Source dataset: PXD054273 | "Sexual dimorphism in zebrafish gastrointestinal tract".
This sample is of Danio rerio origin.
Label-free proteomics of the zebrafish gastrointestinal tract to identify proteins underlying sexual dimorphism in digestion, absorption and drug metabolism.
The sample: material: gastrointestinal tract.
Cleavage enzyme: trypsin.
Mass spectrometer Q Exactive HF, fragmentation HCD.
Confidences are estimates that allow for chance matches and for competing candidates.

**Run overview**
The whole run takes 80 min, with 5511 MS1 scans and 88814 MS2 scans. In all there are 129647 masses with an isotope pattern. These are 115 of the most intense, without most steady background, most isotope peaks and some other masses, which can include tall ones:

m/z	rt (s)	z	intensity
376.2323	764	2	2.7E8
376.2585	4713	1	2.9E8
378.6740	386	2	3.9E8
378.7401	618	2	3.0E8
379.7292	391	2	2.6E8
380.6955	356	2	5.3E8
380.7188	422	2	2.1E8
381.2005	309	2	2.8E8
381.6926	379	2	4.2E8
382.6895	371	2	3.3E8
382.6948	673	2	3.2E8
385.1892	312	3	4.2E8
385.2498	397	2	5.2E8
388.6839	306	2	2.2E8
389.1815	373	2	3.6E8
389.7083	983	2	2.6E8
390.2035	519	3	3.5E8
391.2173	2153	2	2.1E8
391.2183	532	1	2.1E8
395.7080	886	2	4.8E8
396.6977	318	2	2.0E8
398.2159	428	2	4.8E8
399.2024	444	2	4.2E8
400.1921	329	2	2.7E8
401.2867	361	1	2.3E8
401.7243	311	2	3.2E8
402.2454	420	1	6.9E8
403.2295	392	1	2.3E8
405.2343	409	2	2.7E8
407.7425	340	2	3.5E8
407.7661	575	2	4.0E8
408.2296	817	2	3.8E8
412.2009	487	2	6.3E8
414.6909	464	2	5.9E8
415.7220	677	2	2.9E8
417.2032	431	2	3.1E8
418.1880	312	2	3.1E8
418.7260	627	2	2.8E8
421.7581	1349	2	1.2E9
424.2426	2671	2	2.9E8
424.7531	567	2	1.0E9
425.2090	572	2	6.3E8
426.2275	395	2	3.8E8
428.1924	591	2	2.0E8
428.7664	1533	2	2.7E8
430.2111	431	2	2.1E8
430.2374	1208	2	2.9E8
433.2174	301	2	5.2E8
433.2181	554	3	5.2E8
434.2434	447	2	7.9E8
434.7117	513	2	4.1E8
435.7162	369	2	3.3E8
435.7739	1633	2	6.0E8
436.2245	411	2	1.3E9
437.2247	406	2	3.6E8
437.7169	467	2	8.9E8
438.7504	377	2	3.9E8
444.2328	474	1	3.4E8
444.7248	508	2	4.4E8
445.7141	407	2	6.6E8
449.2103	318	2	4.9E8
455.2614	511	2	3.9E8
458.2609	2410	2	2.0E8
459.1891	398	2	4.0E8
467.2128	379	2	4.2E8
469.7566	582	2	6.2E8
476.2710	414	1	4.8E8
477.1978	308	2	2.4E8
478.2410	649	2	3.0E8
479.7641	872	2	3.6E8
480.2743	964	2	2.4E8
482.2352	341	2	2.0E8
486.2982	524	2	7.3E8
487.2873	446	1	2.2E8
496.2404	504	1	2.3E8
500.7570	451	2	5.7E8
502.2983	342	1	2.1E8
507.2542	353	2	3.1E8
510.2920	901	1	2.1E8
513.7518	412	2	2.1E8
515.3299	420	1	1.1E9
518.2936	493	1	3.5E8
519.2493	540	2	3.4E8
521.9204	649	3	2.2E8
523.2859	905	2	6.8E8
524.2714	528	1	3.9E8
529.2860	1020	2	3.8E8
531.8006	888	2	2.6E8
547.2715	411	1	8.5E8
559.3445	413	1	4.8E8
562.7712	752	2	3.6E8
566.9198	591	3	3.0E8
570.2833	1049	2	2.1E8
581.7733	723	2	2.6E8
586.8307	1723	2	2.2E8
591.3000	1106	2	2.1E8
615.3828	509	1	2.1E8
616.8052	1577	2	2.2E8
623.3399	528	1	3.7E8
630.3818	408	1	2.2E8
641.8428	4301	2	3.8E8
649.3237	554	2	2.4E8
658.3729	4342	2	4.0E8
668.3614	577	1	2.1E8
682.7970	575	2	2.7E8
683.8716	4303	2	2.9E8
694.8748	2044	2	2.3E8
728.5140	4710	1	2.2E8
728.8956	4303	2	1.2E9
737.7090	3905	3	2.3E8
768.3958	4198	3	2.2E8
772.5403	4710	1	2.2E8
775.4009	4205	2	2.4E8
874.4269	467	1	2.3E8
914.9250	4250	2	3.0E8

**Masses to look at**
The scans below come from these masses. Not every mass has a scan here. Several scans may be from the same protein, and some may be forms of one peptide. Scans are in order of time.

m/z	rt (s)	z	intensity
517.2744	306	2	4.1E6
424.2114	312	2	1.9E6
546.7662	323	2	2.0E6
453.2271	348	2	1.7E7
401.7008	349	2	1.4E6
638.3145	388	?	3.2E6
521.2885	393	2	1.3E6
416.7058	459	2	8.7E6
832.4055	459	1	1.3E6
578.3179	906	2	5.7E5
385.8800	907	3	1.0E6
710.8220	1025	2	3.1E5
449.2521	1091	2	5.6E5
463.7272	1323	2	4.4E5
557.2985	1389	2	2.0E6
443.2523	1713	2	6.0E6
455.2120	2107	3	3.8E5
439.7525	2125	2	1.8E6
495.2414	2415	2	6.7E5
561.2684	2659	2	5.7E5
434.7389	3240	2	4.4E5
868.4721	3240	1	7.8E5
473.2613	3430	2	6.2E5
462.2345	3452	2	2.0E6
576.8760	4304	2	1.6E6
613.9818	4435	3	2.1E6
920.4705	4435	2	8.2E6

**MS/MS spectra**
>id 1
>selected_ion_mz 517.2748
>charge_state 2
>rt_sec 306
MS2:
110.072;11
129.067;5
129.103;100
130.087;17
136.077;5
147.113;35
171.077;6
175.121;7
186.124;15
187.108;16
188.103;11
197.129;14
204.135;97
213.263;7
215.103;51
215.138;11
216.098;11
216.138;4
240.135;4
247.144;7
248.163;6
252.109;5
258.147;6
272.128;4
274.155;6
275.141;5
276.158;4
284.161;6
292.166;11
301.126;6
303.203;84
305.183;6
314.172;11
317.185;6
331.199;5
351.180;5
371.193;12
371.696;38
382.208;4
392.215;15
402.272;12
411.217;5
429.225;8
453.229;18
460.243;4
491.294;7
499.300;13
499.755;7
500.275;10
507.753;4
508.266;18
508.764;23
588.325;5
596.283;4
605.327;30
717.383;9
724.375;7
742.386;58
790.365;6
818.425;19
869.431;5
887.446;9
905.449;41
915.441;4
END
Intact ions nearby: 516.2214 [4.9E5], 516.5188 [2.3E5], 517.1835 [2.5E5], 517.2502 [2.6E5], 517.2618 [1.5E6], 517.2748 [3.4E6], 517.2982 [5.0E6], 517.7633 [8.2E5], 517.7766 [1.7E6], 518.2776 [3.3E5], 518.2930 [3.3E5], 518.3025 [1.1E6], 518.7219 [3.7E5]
Candidate: KYHNVSGTK, confident
Peak annotations:
- y1, 147.11
- y2, 248.16
- y3, 305.18
- y4, 392.22
- y6, 605.33
- y7, 742.39
- y7^2+, 371.70
- y8, 905.45
- y8^2+, 453.23
- b2, 292.17
- b3, 429.23
- b8, 887.45
- y1-H2O, 129.10
- y1-NH3, 130.09
- y7-H2O, 724.38
- b2-H2O, 274.16
- b2-NH3, 275.14
- b3-H2O, 411.22
- b8-H2O, 869.43
- precursor-H2O^2+, 508.27
- precursor-NH3^2+, 508.76
- int(HNV), 351.18
- immonium H, 110.07
- immonium Y, 136.08

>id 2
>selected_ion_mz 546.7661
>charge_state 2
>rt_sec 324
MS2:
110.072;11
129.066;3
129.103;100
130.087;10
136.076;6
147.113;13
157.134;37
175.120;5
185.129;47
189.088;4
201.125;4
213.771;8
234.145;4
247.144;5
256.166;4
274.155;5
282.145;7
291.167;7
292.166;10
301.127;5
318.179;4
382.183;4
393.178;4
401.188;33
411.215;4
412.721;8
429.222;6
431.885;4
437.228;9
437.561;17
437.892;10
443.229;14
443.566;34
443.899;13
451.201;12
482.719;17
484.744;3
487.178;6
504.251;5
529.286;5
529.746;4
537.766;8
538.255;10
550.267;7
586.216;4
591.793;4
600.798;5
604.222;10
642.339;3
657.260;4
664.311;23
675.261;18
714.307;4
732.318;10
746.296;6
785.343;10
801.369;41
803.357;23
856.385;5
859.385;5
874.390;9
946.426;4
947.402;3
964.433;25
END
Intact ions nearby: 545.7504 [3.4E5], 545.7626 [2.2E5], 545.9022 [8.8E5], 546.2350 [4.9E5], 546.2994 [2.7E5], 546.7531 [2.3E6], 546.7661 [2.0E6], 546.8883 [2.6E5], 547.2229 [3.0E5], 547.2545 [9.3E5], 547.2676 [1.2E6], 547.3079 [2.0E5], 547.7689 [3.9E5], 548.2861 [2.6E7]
Candidate: KYHNVC(cam)GSK, confident
Peak annotations:
- y1, 147.11
- y2, 234.15
- y3, 291.17
- y4, 451.20
- y5, 550.27
- y6, 664.31
- y7, 801.37
- y7^2+, 401.19
- y8, 964.43
- y8^2+, 482.72
- b2, 292.17
- b3, 429.22
- b5, 642.34
- b7, 859.39
- b8, 946.43
- y1-H2O, 129.10
- y1-NH3, 130.09
- y8-NH3, 947.40
- b2-H2O, 274.16
- b3-H2O, 411.22
- b6-NH3, 785.34
- b6-NH3^2+, 393.18
- precursor-H2O^2+, 537.77
- precursor-NH3^2+, 538.26
- immonium H, 110.07
- immonium Y, 136.08

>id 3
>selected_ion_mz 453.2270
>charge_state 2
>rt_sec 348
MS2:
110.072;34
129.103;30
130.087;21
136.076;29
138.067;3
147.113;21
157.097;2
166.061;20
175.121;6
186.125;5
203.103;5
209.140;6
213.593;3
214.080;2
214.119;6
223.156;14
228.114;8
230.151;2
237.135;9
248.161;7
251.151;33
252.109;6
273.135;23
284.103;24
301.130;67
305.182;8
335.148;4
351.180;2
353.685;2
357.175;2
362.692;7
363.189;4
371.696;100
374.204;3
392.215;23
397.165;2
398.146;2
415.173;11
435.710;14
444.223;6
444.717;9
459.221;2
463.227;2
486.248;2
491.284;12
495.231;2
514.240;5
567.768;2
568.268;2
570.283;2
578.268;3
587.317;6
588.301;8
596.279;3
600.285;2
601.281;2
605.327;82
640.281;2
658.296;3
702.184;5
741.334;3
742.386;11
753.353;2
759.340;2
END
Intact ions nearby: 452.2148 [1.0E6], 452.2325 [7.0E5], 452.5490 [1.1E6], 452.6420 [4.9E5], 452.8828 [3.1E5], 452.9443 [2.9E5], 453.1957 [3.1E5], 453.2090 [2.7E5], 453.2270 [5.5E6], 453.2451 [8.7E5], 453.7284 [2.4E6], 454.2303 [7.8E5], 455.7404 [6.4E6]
Against scan 1, the neutral mass is about 128.10 Da lighter. Shared peaks include scan 1's y1, y2, y3, y4, y6, y7 and y7^2+. Moved by the same mass: scan 1's b3 to 301.13 (b2 here), b8 to 759.34 (b7 here).
Candidate: YHNVSGTK, confident
Peak annotations:
- y1, 147.11
- y2, 248.16
- y3, 305.18
- y4, 392.22
- y5, 491.28
- y6, 605.33
- y7, 742.39
- y7^2+, 371.70
- b2, 301.13
- b3, 415.17
- b4, 514.24
- b6, 658.30
- b7, 759.34
- y1-H2O, 129.10
- y1-NH3, 130.09
- y2-H2O, 230.15
- y4-H2O, 374.20
- y6-H2O, 587.32
- y6-NH3, 588.30
- y7-H2O^2+, 362.69
- b3-H2O, 397.17
- b3-NH3, 398.15
- b6-H2O, 640.28
- b7-H2O, 741.33
- a2, 273.14
- a4, 486.25
- precursor-H2O^2+, 444.22
- precursor-NH3^2+, 444.72
- int(NV-CO), 186.13
- int(NV), 214.12
- int(HN), 252.11
- int(HNV), 351.18
- immonium H, 110.07
- immonium Y, 136.08

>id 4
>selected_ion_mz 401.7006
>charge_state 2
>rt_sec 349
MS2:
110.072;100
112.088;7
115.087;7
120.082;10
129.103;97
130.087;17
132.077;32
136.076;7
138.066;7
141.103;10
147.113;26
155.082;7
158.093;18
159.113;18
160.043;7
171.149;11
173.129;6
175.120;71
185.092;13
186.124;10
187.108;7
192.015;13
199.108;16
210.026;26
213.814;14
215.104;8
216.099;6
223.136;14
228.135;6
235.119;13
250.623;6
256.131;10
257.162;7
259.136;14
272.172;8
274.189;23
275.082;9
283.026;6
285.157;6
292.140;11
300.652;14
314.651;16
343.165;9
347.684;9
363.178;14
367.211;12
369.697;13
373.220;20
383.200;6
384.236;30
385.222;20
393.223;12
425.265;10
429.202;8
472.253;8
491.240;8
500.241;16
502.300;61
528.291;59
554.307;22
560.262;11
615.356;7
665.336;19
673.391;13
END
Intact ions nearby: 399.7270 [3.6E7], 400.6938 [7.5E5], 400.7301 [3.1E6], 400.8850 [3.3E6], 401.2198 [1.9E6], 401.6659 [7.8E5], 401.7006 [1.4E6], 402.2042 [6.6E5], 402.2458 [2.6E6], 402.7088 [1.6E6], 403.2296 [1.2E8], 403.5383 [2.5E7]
Candidate: HPGHAQGV, fairly confident
Peak annotations:
- y5^2+, 256.13
- y7, 665.34
- b2, 235.12
- b3, 292.14
- b4, 429.20
- b4^2+, 215.10
- b5, 500.24
- b5^2+, 250.62
- b6^2+, 314.65
- b7^2+, 343.17
- y3-H2O, 285.16
- immonium H, 110.07

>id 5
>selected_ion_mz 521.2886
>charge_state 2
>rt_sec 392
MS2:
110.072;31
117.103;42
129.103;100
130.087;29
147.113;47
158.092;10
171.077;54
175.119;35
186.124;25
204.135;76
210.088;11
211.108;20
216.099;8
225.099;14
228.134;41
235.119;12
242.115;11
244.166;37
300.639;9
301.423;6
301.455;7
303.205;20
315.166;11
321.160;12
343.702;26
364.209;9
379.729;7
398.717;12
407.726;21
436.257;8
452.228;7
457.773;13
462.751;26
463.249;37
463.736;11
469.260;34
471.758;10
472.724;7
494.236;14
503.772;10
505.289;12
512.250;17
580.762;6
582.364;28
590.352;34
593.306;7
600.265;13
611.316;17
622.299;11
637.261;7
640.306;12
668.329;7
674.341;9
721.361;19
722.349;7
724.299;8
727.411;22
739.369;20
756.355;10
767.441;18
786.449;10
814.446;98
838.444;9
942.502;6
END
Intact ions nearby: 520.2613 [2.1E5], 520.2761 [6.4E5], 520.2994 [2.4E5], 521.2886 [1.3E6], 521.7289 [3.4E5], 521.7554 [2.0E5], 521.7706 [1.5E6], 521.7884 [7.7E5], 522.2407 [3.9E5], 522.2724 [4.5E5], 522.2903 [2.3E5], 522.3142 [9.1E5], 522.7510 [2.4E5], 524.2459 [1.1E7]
Candidate: VQSHSTVVGK, confident
Peak annotations:
- y1, 147.11
- y2, 204.14
- y3, 303.21
- y6, 590.35
- y7, 727.41
- y7^2+, 364.21
- y8, 814.45
- y8^2+, 407.73
- y9, 942.50
- y9^2+, 471.76
- b2, 228.13
- b3, 315.17
- b4, 452.23
- b6, 640.31
- b7, 739.37
- b8, 838.44
- y1-H2O, 129.10
- y1-NH3, 130.09
- y2-H2O, 186.12
- y8-H2O^2+, 398.72
- y9-H2O^2+, 462.75
- b2-NH3, 211.11
- b6-H2O, 622.30
- b7-H2O, 721.36
- b7-NH3, 722.35
- int(QS), 216.10
- int(SH), 225.10
- immonium H, 110.07

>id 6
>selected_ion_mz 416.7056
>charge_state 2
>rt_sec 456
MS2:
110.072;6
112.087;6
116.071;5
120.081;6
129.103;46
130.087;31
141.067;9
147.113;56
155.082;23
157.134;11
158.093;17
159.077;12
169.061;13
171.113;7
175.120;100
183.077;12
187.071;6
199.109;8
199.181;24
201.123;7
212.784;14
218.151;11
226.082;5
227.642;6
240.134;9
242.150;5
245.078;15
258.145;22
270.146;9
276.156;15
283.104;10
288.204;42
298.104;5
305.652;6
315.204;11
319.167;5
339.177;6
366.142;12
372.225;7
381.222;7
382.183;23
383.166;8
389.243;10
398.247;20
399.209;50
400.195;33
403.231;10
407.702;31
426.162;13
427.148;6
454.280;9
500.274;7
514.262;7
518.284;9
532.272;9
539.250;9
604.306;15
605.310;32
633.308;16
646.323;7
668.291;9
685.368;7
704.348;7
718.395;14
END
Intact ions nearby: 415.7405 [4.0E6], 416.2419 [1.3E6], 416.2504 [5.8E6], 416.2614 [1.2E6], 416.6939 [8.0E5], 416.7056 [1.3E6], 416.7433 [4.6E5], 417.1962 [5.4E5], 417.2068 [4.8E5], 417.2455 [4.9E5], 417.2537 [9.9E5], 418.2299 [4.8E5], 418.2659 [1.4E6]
Candidate: QADEIEK, confident
Peak annotations:
- y1, 147.11
- y2, 276.16
- y3, 389.24
- y4, 518.28
- y5, 633.31
- y6, 704.35
- y1-H2O, 129.10
- y1-NH3, 130.09
- y2-H2O, 258.15
- y4-H2O, 500.27
- b2-NH3, 183.08
- b3-NH3, 298.10
- b4-H2O, 426.16
- b4-NH3, 427.15
- b5-H2O, 539.25
- b6-H2O, 668.29
- precursor-H2O^2+, 407.70

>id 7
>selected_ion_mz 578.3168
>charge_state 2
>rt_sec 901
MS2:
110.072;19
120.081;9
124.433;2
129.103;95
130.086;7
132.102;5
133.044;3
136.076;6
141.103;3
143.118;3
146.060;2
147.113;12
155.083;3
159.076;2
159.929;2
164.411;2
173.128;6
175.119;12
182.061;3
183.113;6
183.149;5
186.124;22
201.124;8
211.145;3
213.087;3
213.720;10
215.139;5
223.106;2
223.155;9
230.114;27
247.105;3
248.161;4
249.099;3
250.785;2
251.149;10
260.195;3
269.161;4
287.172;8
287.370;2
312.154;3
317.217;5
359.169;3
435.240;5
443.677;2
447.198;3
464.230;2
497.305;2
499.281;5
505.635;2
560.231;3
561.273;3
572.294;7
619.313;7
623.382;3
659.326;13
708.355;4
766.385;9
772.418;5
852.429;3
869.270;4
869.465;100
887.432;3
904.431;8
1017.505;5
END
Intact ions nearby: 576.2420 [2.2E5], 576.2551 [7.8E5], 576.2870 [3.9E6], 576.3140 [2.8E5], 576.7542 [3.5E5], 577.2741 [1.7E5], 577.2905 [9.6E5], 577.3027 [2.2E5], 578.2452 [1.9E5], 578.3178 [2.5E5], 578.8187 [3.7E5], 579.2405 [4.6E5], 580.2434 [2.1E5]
Candidate: TGKPISPNWR, confident
Peak annotations:
- y1, 175.12
- y4, 572.29
- y5, 659.33
- y6, 772.42
- y7, 869.47
- y7^2+, 435.24
- y8^2+, 499.28
- b2, 159.08
- b3, 287.17
- b5, 497.31
- y7-NH3, 852.43
- b3-H2O, 269.16

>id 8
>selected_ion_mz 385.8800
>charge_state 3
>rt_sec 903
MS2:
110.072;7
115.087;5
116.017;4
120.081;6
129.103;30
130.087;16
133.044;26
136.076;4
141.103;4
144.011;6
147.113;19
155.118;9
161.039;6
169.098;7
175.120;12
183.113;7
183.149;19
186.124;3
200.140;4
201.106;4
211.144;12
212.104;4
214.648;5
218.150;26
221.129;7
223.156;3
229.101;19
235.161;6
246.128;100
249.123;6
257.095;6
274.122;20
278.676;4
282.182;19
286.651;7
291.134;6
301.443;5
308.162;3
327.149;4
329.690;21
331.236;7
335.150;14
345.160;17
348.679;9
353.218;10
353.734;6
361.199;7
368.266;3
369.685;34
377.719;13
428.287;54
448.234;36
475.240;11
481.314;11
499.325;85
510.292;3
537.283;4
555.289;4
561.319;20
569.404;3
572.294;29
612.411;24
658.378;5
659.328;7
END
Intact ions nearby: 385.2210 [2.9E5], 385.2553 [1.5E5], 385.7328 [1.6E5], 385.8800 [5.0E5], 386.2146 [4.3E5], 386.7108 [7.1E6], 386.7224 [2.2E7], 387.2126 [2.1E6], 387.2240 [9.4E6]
The same neutral mass as scan 7, in a different charge state and at about the same time. The peaks in common include scan 7's y1, y4 and y5.
Candidate: TGKPISPNWR, fairly confident
Peak annotations:
- y1, 175.12
- y2, 361.20
- y3, 475.24
- y4, 572.29
- y4^2+, 286.65
- y5, 659.33

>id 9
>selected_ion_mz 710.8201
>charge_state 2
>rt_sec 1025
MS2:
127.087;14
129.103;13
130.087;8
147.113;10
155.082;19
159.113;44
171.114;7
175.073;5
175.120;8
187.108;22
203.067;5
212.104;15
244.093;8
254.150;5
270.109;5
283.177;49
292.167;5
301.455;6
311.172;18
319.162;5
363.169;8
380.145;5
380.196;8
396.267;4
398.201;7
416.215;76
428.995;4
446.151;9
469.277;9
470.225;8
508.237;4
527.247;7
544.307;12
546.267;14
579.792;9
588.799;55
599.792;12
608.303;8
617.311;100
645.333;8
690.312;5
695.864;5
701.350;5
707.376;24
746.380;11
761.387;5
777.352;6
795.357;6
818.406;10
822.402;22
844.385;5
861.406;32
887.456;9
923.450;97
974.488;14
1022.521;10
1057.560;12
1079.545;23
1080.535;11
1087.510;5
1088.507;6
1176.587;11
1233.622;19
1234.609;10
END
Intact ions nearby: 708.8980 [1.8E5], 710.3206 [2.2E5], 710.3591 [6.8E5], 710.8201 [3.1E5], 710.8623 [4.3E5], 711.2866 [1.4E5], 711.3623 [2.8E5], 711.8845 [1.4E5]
Candidate: DSDQLDTVQENR selected as M+1, fairly confident
Peak annotations:
- y1, 175.12
- y4, 546.27
- y5, 645.33
- y6, 746.38
- y7, 861.41
- y8, 974.49
- b2, 203.07
- b4, 446.15
- y7-NH3, 844.39
- a2, 175.07

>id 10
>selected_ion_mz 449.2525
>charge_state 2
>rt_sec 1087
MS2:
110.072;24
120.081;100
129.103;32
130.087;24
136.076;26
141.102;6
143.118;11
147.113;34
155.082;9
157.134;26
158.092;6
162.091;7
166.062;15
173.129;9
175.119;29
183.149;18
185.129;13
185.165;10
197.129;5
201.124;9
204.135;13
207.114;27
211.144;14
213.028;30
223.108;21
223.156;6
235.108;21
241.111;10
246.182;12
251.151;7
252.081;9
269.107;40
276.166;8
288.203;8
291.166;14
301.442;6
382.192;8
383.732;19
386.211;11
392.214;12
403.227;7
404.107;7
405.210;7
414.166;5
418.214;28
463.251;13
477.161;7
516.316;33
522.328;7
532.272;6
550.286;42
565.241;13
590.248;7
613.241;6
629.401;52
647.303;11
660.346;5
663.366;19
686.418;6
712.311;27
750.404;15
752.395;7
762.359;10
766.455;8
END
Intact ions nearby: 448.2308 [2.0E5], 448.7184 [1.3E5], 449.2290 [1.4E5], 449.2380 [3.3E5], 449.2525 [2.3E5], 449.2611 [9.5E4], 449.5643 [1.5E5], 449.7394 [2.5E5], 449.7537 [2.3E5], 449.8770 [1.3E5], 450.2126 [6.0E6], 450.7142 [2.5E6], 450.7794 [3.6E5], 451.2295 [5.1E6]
Candidate: MHILVER, confident
Peak annotations:
- y1, 175.12
- y3, 403.23
- y4, 516.32
- y5, 629.40
- y6, 766.46
- y6^2+, 383.73
- b2, 269.11
- b3, 382.19
- y1-NH3, 158.09
- a2, 241.11
- immonium H, 110.07

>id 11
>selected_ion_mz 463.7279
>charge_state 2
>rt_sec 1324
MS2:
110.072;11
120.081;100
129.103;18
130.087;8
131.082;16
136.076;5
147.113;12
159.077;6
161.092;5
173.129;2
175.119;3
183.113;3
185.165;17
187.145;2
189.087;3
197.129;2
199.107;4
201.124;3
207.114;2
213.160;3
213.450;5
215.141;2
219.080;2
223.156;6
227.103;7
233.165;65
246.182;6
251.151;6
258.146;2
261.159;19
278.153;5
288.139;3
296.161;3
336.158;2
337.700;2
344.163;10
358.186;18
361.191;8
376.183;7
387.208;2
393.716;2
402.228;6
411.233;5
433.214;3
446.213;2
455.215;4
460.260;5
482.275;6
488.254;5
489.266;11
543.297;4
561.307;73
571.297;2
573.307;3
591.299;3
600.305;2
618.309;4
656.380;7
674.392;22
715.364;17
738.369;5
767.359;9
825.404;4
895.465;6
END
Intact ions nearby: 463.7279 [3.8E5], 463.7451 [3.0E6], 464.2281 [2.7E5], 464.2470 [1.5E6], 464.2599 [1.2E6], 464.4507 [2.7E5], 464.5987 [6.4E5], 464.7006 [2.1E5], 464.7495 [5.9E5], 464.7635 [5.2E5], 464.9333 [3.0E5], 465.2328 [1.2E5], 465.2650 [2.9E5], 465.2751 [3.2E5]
Candidate: TSFDELSK, confident
Peak annotations:
- y1, 147.11
- y5, 591.30
- y6, 738.37
- y7, 825.40
- b2, 189.09
- b3, 336.16
- y1-H2O, 129.10
- y1-NH3, 130.09
- a2, 161.09
- precursor-NH3^2+, 455.22
- immonium F, 120.08

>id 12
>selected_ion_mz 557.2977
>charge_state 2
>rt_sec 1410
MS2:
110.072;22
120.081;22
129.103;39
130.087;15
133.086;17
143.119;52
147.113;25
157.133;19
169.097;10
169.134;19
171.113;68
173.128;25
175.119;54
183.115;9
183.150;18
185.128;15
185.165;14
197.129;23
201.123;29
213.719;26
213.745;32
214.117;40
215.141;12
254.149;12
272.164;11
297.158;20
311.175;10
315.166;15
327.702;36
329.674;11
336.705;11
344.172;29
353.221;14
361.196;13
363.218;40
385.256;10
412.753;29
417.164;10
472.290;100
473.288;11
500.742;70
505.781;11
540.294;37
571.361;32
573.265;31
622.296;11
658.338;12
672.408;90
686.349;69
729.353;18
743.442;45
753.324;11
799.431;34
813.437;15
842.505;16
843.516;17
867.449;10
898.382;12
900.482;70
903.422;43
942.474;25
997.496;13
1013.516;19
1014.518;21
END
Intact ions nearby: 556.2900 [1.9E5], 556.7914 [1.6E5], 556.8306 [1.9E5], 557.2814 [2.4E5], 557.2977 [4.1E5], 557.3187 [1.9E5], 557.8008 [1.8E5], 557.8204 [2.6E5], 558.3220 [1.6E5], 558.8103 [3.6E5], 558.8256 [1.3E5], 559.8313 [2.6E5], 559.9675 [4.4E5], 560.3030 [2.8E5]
Candidate: VNTLIRPDGE, confident
Peak annotations:
- y4, 417.16
- y5, 573.27
- y6, 686.35
- y7, 799.43
- y8, 900.48
- y9, 1014.52
- b2, 214.12
- b3, 315.17
- y9-NH3, 997.50
- b3-H2O, 297.16

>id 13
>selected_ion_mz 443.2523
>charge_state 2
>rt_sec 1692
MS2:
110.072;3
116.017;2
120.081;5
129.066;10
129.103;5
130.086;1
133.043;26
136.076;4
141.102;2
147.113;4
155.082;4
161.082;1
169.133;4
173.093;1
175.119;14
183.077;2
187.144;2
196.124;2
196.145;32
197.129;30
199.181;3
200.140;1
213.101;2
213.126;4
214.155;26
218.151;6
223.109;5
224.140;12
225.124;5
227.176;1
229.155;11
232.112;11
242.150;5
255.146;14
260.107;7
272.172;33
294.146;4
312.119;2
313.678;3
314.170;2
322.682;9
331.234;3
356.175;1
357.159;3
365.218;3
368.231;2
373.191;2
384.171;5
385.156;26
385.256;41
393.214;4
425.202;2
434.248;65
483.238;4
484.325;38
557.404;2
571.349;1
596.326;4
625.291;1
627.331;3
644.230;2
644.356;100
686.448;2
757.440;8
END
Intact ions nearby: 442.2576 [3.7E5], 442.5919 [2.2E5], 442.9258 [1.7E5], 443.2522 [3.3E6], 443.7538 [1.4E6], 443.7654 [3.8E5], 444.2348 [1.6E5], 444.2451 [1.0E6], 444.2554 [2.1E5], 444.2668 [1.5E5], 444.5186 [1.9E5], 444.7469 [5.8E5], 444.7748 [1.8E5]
Candidate: QIC(cam)VLPR, confident
Peak annotations:
- y1, 175.12
- y2, 272.17
- y3, 385.26
- y4, 484.33
- y5, 644.36
- y5^2+, 322.68
- y6, 757.44
- b2, 242.15
- y2-NH3, 255.15
- y3-NH3, 368.23
- y5-NH3, 627.33
- y5-NH3^2+, 314.17
- b2-H2O, 224.14
- b2-NH3, 225.12
- b3-H2O, 384.17
- b3-NH3, 385.16
- b4-H2O, 483.24
- b5-H2O, 596.33
- a2, 214.16
- precursor-H2O^2+, 434.25
- int(C(cam)V-CO), 232.11
- int(C(cam)V), 260.11
- int(IC(cam)V), 373.19
- immonium C(cam), 133.04

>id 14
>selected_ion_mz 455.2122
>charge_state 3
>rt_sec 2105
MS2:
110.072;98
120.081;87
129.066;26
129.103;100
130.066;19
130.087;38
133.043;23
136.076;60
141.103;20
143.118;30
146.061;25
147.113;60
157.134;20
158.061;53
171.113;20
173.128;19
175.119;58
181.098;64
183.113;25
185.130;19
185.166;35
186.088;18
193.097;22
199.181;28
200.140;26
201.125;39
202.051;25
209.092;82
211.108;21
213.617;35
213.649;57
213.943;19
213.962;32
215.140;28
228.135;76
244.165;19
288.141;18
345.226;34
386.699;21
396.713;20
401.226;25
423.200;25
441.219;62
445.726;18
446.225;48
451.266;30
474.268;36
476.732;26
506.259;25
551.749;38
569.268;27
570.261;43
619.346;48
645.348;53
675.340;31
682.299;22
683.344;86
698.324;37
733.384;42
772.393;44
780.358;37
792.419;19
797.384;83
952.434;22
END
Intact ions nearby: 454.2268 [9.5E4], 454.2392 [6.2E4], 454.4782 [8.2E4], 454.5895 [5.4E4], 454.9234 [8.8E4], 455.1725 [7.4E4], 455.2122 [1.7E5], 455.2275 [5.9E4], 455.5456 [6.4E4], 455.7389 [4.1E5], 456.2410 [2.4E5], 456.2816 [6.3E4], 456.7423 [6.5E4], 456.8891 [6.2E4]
Candidate: EPGQC(cam)FGHYLR, confident
Peak annotations:
- y1, 175.12
- y3, 451.27
- y5, 645.35
- y6, 792.42
- y6^2+, 396.71
- y7^2+, 476.73
- y9^2+, 569.27
- b2-H2O, 209.09
- immonium H, 110.07
- immonium F, 120.08
- immonium C(cam), 133.04
- immonium Y, 136.08

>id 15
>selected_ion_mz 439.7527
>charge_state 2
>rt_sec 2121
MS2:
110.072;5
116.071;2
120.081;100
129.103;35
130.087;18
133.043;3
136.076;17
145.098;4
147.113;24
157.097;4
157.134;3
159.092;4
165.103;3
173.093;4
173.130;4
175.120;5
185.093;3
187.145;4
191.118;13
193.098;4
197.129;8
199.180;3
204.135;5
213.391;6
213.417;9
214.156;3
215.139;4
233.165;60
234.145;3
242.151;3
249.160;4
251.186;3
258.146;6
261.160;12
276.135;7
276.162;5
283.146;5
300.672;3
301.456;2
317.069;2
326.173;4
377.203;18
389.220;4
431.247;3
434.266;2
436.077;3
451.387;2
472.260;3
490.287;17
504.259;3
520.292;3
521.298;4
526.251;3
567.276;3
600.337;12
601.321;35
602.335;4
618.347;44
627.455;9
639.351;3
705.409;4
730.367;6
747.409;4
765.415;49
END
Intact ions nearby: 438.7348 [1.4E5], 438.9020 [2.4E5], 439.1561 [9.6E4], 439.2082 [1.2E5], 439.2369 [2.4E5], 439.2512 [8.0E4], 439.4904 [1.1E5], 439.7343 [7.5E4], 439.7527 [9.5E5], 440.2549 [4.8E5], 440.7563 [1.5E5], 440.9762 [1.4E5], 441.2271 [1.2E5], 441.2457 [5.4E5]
Candidate: LFQLTEK, leaning
Peak annotations:
- y1, 147.11
- y3, 377.20
- y4, 490.29
- y5, 618.35
- y6, 765.42
- b2, 261.16
- b3, 389.22
- y1-H2O, 129.10
- y1-NH3, 130.09
- y2-H2O, 258.15
- y5-H2O, 600.34
- y5-NH3, 601.32
- y5-H2O^2+, 300.67
- y6-H2O, 747.41
- a2, 233.17
- int(LT-CO), 187.15
- int(LT-H2O), 197.13
- int(QL-CO), 214.16
- int(LT), 215.14
- int(QL), 242.15
- int(FQ), 276.14
- immonium F, 120.08

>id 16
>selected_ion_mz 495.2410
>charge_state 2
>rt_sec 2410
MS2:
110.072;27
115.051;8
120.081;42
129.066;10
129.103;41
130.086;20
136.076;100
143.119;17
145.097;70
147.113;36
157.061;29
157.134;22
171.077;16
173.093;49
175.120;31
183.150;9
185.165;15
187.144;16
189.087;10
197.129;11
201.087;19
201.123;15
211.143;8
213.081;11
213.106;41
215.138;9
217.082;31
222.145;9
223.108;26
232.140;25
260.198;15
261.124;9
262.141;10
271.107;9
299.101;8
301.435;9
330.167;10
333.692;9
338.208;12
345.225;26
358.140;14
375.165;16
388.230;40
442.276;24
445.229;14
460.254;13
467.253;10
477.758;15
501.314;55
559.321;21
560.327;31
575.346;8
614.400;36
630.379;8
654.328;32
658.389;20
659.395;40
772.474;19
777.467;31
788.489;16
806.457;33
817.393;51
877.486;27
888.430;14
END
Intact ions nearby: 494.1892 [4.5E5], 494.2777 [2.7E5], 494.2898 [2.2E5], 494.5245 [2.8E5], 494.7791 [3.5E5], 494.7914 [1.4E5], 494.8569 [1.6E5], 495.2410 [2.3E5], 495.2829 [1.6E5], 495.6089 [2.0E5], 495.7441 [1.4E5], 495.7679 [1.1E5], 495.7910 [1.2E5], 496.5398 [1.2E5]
Candidate: TAYSC(cam)FLK, confident
Peak annotations:
- y1, 147.11
- y2, 260.20
- y5, 654.33
- y6, 817.39
- y7, 888.43
- b2, 173.09
- y1-H2O, 129.10
- y1-NH3, 130.09
- a2, 145.10
- immonium F, 120.08
- immonium Y, 136.08

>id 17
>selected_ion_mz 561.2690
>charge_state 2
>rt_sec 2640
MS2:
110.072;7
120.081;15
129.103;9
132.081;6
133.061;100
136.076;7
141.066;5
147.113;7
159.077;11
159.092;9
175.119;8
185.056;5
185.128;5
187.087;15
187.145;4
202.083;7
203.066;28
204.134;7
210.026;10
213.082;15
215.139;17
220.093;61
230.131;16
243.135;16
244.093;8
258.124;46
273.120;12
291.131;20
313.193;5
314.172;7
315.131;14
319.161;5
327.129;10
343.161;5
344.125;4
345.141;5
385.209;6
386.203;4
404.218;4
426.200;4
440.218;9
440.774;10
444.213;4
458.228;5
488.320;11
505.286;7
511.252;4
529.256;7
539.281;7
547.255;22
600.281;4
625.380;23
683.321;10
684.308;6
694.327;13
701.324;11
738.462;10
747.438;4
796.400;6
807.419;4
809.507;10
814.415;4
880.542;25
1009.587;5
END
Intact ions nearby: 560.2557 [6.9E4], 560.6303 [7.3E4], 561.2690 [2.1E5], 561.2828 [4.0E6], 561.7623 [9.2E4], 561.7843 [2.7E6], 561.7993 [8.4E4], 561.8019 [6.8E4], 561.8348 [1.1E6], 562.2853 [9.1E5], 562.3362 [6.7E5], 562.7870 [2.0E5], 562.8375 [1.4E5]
Candidate: ADQLFPMDGK, fairly confident
Peak annotations:
- y1, 147.11
- y2, 204.13
- y3, 319.16
- y5, 547.26
- y6, 694.33
- b3, 315.13
- y1-H2O, 129.10
- a2, 159.08
- immonium F, 120.08
Another precursor seems to contribute: LEAALHSLLR (2+, m/z 561.83): y1 175.12, b2 243.14, b3 314.17, b4 385.21, y4 488.32, y5 625.38, y6 738.46, y8 880.54

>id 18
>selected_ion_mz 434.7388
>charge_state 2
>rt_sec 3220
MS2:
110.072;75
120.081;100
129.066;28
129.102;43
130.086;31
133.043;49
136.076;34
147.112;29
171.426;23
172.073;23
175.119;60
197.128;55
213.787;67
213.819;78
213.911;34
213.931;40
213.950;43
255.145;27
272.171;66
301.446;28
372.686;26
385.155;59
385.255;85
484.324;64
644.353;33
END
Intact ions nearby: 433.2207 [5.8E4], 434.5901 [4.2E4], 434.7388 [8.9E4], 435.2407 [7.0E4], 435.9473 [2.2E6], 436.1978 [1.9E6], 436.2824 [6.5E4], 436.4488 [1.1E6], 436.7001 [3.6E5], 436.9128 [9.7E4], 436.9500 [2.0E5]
Relative to scan 13, the neutral mass is about 17.03 Da lighter. The peaks in common include scan 13's y1, y2, y3, y4 and y5.
Candidate: (pyro)-QIC(cam)VLPR, confident
Peak annotations:
- y1, 175.12
- y2, 272.17
- y3, 385.26
- y4, 484.32
- y5, 644.35
- b3, 385.16
- y2-NH3, 255.15
- a2, 197.13
- immonium C(cam), 133.04

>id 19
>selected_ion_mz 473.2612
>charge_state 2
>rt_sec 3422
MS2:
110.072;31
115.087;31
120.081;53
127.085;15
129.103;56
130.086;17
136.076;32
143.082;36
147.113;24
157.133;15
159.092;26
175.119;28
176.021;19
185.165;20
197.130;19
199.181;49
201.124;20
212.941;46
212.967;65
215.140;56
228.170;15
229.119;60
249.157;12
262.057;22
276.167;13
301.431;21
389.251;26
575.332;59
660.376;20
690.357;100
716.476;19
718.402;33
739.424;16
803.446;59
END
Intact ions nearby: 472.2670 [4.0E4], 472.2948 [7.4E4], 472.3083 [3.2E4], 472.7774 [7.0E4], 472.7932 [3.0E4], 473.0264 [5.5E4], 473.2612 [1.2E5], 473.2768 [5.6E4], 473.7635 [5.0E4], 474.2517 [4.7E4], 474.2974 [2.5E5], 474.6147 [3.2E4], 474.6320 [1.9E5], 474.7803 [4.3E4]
Candidate: AAIDWLTR, confident
Peak annotations:
- y1, 175.12
- y2, 276.17
- y3, 389.25
- y4, 575.33
- y5, 690.36
- y6, 803.45
- b2, 143.08
- a2, 115.09
- a3, 228.17
- immonium W, 159.09

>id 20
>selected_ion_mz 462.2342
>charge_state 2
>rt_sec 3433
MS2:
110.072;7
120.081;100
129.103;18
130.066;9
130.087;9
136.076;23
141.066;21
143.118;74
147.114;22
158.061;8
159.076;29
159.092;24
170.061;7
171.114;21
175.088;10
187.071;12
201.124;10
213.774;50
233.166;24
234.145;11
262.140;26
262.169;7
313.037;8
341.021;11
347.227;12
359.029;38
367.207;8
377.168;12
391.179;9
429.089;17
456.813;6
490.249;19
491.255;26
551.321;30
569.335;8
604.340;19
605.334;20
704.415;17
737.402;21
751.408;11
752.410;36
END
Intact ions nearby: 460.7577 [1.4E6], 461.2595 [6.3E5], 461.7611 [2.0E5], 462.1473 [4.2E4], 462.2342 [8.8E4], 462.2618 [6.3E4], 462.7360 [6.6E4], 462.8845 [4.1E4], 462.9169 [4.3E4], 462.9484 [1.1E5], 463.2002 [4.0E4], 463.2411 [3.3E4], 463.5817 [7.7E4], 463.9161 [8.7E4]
Candidate: GEWGFLSK, fairly confident
Peak annotations:
- y1, 147.11
- y2, 234.15
- y3, 347.23
- y5, 551.32
- y6, 737.40
- b2, 187.07
- y1-H2O, 129.10
- y1-NH3, 130.09
- a2, 159.08
- int(WGF), 391.18
- immonium F, 120.08
- immonium W, 159.09

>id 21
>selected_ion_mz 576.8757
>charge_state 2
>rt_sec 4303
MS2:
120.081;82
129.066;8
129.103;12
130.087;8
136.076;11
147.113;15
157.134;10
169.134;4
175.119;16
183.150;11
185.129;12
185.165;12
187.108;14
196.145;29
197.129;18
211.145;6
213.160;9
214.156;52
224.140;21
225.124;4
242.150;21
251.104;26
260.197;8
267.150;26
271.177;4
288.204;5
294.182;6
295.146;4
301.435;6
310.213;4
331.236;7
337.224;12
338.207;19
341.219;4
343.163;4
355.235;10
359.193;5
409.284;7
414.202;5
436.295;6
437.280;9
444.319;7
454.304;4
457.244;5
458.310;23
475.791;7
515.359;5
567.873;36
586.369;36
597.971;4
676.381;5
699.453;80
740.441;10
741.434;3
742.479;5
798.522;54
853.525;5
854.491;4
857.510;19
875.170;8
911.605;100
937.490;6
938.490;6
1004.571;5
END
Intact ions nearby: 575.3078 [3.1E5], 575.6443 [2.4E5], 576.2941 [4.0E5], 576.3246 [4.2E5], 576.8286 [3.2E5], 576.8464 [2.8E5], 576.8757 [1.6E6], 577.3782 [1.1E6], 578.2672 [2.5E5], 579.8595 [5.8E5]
Candidate: QILVLQGLIR, confident
Peak annotations:
- y1, 175.12
- y2, 288.20
- y4, 458.31
- y5, 586.37
- y6, 699.45
- y7, 798.52
- y8, 911.61
- b2, 242.15
- b3, 355.24
- b4, 454.30
- y2-NH3, 271.18
- b2-H2O, 224.14
- b2-NH3, 225.12
- b3-H2O, 337.22
- b3-NH3, 338.21
- b4-H2O, 436.30
- b4-NH3, 437.28
- a2, 214.16
- precursor-H2O^2+, 567.87
- int(LV-CO), 185.17
- int(LV), 213.16
- int(VLQ), 341.22

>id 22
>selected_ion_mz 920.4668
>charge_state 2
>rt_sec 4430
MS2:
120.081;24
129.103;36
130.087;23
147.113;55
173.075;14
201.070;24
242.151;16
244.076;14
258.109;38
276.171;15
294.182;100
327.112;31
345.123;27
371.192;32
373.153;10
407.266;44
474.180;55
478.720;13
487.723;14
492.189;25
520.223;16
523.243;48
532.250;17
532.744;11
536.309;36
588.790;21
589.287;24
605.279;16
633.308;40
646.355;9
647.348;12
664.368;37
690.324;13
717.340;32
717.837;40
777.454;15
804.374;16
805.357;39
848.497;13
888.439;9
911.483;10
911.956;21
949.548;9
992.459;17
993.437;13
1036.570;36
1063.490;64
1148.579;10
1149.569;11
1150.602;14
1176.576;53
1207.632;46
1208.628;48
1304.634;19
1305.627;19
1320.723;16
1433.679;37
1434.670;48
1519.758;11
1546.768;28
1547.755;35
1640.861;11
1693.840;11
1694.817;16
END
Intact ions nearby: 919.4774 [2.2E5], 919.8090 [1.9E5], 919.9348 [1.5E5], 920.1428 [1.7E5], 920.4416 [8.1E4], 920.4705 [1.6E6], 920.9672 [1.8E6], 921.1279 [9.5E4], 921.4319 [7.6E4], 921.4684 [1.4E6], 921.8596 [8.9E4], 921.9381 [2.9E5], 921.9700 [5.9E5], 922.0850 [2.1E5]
Candidate: M(ox)AAT(-h2o)FIGNSTAIQELFK, leaning
Peak annotations:
- y1, 147.11
- y2, 294.18
- y3, 407.27
- y4, 536.31
- y5, 664.37
- y6, 777.45
- y7, 848.50
- y9, 1036.57
- y11, 1207.63
- y12, 1320.72
- b4, 373.15
- b5, 520.22
- b6, 633.31
- b7, 690.32
- b8, 804.37
- b10, 992.46
- b11, 1063.49
- b12, 1176.58
- b13, 1304.63
- b14, 1433.68
- b15, 1546.77
- b16, 1693.84
- y1-H2O, 129.10
- y1-NH3, 130.09
- y2-H2O, 276.17
- y5-H2O, 646.36
- y5-NH3, 647.35
- b2-H2O, 201.07
- a12, 1148.58
- precursor-NH3^2+, 911.96
- int(IQ), 242.15
- int(QE), 258.11
- int(IQE), 371.19
- immonium F, 120.08
- y11 M+1, 1208.63
- b13 M+1, 1305.63
- b14 M+1, 1434.67

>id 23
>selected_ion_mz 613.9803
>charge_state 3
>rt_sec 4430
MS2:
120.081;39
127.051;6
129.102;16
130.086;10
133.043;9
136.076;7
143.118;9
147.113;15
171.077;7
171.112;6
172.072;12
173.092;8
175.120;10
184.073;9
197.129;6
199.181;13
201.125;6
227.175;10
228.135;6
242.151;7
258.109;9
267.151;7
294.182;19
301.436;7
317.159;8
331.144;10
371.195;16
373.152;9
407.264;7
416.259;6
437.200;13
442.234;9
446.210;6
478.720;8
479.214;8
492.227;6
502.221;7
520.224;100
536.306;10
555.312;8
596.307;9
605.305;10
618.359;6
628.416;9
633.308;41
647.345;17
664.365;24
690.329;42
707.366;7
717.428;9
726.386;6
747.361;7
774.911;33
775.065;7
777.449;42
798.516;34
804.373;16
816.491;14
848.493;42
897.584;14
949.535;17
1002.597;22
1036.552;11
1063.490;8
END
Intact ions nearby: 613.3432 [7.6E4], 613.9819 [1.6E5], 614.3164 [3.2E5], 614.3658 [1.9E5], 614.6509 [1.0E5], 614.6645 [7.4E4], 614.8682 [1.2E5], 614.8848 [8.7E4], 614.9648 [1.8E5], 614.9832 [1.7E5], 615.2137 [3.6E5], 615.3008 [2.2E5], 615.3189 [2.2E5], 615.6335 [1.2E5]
Candidate: M(ox)AAT(-h2o)FIGNSTAIQELFK, fairly confident
Peak annotations:
- y1, 147.11
- y2, 294.18
- y3, 407.26
- y4, 536.31
- y5, 664.37
- y6, 777.45
- y7, 848.49
- y8, 949.54
- b4, 373.15
- b5, 520.22
- b6, 633.31
- b7, 690.33
- b8, 804.37
- b11, 1063.49
- y1-H2O, 129.10
- y1-NH3, 130.09
- y5-NH3, 647.35
- a5, 492.23
- int(IG-CO), 143.12
- int(IG), 171.11
- int(GN), 172.07
- int(TA), 173.09
- int(IQ), 242.15
- int(QE), 258.11
- int(IQE), 371.20
- immonium F, 120.08

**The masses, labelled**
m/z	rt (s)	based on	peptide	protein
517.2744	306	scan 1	KYHNVSGTK	hnrnpaba
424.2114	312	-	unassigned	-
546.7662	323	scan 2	KYHNVC(cam)GSK	a variant or close relative of hnrnpaba
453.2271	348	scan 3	YHNVSGTK	hnrnpaba
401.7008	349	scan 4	HPGHAQGV	tsc1a
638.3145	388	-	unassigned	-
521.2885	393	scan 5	VQSHSTVVGK	gja12.1
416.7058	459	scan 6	QADEIEK	arpc4
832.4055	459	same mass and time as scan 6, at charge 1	QADEIEK	arpc4
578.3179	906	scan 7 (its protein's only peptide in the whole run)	TGKPISPNWR	lpar2a (rests on one peptide)
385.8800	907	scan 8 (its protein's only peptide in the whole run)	TGKPISPNWR	lpar2a (rests on one peptide)
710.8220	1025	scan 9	DSDQLDTVQENR selected as M+1	ubr4
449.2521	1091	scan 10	MHILVER	ubr4
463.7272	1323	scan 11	TSFDELSK	ubr4
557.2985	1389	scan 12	VNTLIRPDGE	rpl23a
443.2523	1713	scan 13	QIC(cam)VLPR	si:dkeyp-73b11.8
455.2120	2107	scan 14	EPGQC(cam)FGHYLR	si:dkeyp-73b11.8
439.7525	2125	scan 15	LFQLTEK (uncertain)	ubr4, if the peptide is right
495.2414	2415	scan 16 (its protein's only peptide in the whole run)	TAYSC(cam)FLK	coa7 (rests on one peptide)
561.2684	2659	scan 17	ADQLFPMDGK	si:dkeyp-73b11.8
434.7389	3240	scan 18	(pyro)-QIC(cam)VLPR	si:dkeyp-73b11.8
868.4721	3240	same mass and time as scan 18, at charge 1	(pyro)-QIC(cam)VLPR	si:dkeyp-73b11.8
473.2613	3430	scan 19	AAIDWLTR	ubr4
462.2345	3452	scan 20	GEWGFLSK	gja12.1
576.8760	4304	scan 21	QILVLQGLIR	ubr4
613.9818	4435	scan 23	M(ox)AAT(-h2o)FIGNSTAIQELFK	tubb2b
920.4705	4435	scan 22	M(ox)AAT(-h2o)FIGNSTAIQELFK (uncertain)	tubb2b, if the peptide is right

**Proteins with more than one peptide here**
- Scans 1, 2 and 3: 3 peptides of Heterogeneous nuclear ribonucleoprotein A/B (hnrnpaba, Q6NYU8) or of its close relatives.
- Scans 5 and 20: 2 peptides of Gap junction protein, alpha 12.1 isoform X1 (gja12.1, A0AC58I2L2). These scans cover residues 2-9 and 14-23 of its 253 residues.
- Scans 9, 10, 11, 19 and 21: 5 peptides of E3 ubiquitin-protein ligase UBR4 isoform X1 (ubr4, A0AC58IL79). These scans cover residues 1519-1530, 1600-1607, 3866-3873, 3955-3964 and 4688-4694 of its 5240 residues. Scan 15 may belong here too.
- Scans 13, 14, 17 and 18: 3 peptides of BPTI/Kunitz domain-containing protein precursor (si:dkeyp-73b11.8, A0AB13A905). These scans cover residues 81-108 of its 230 residues.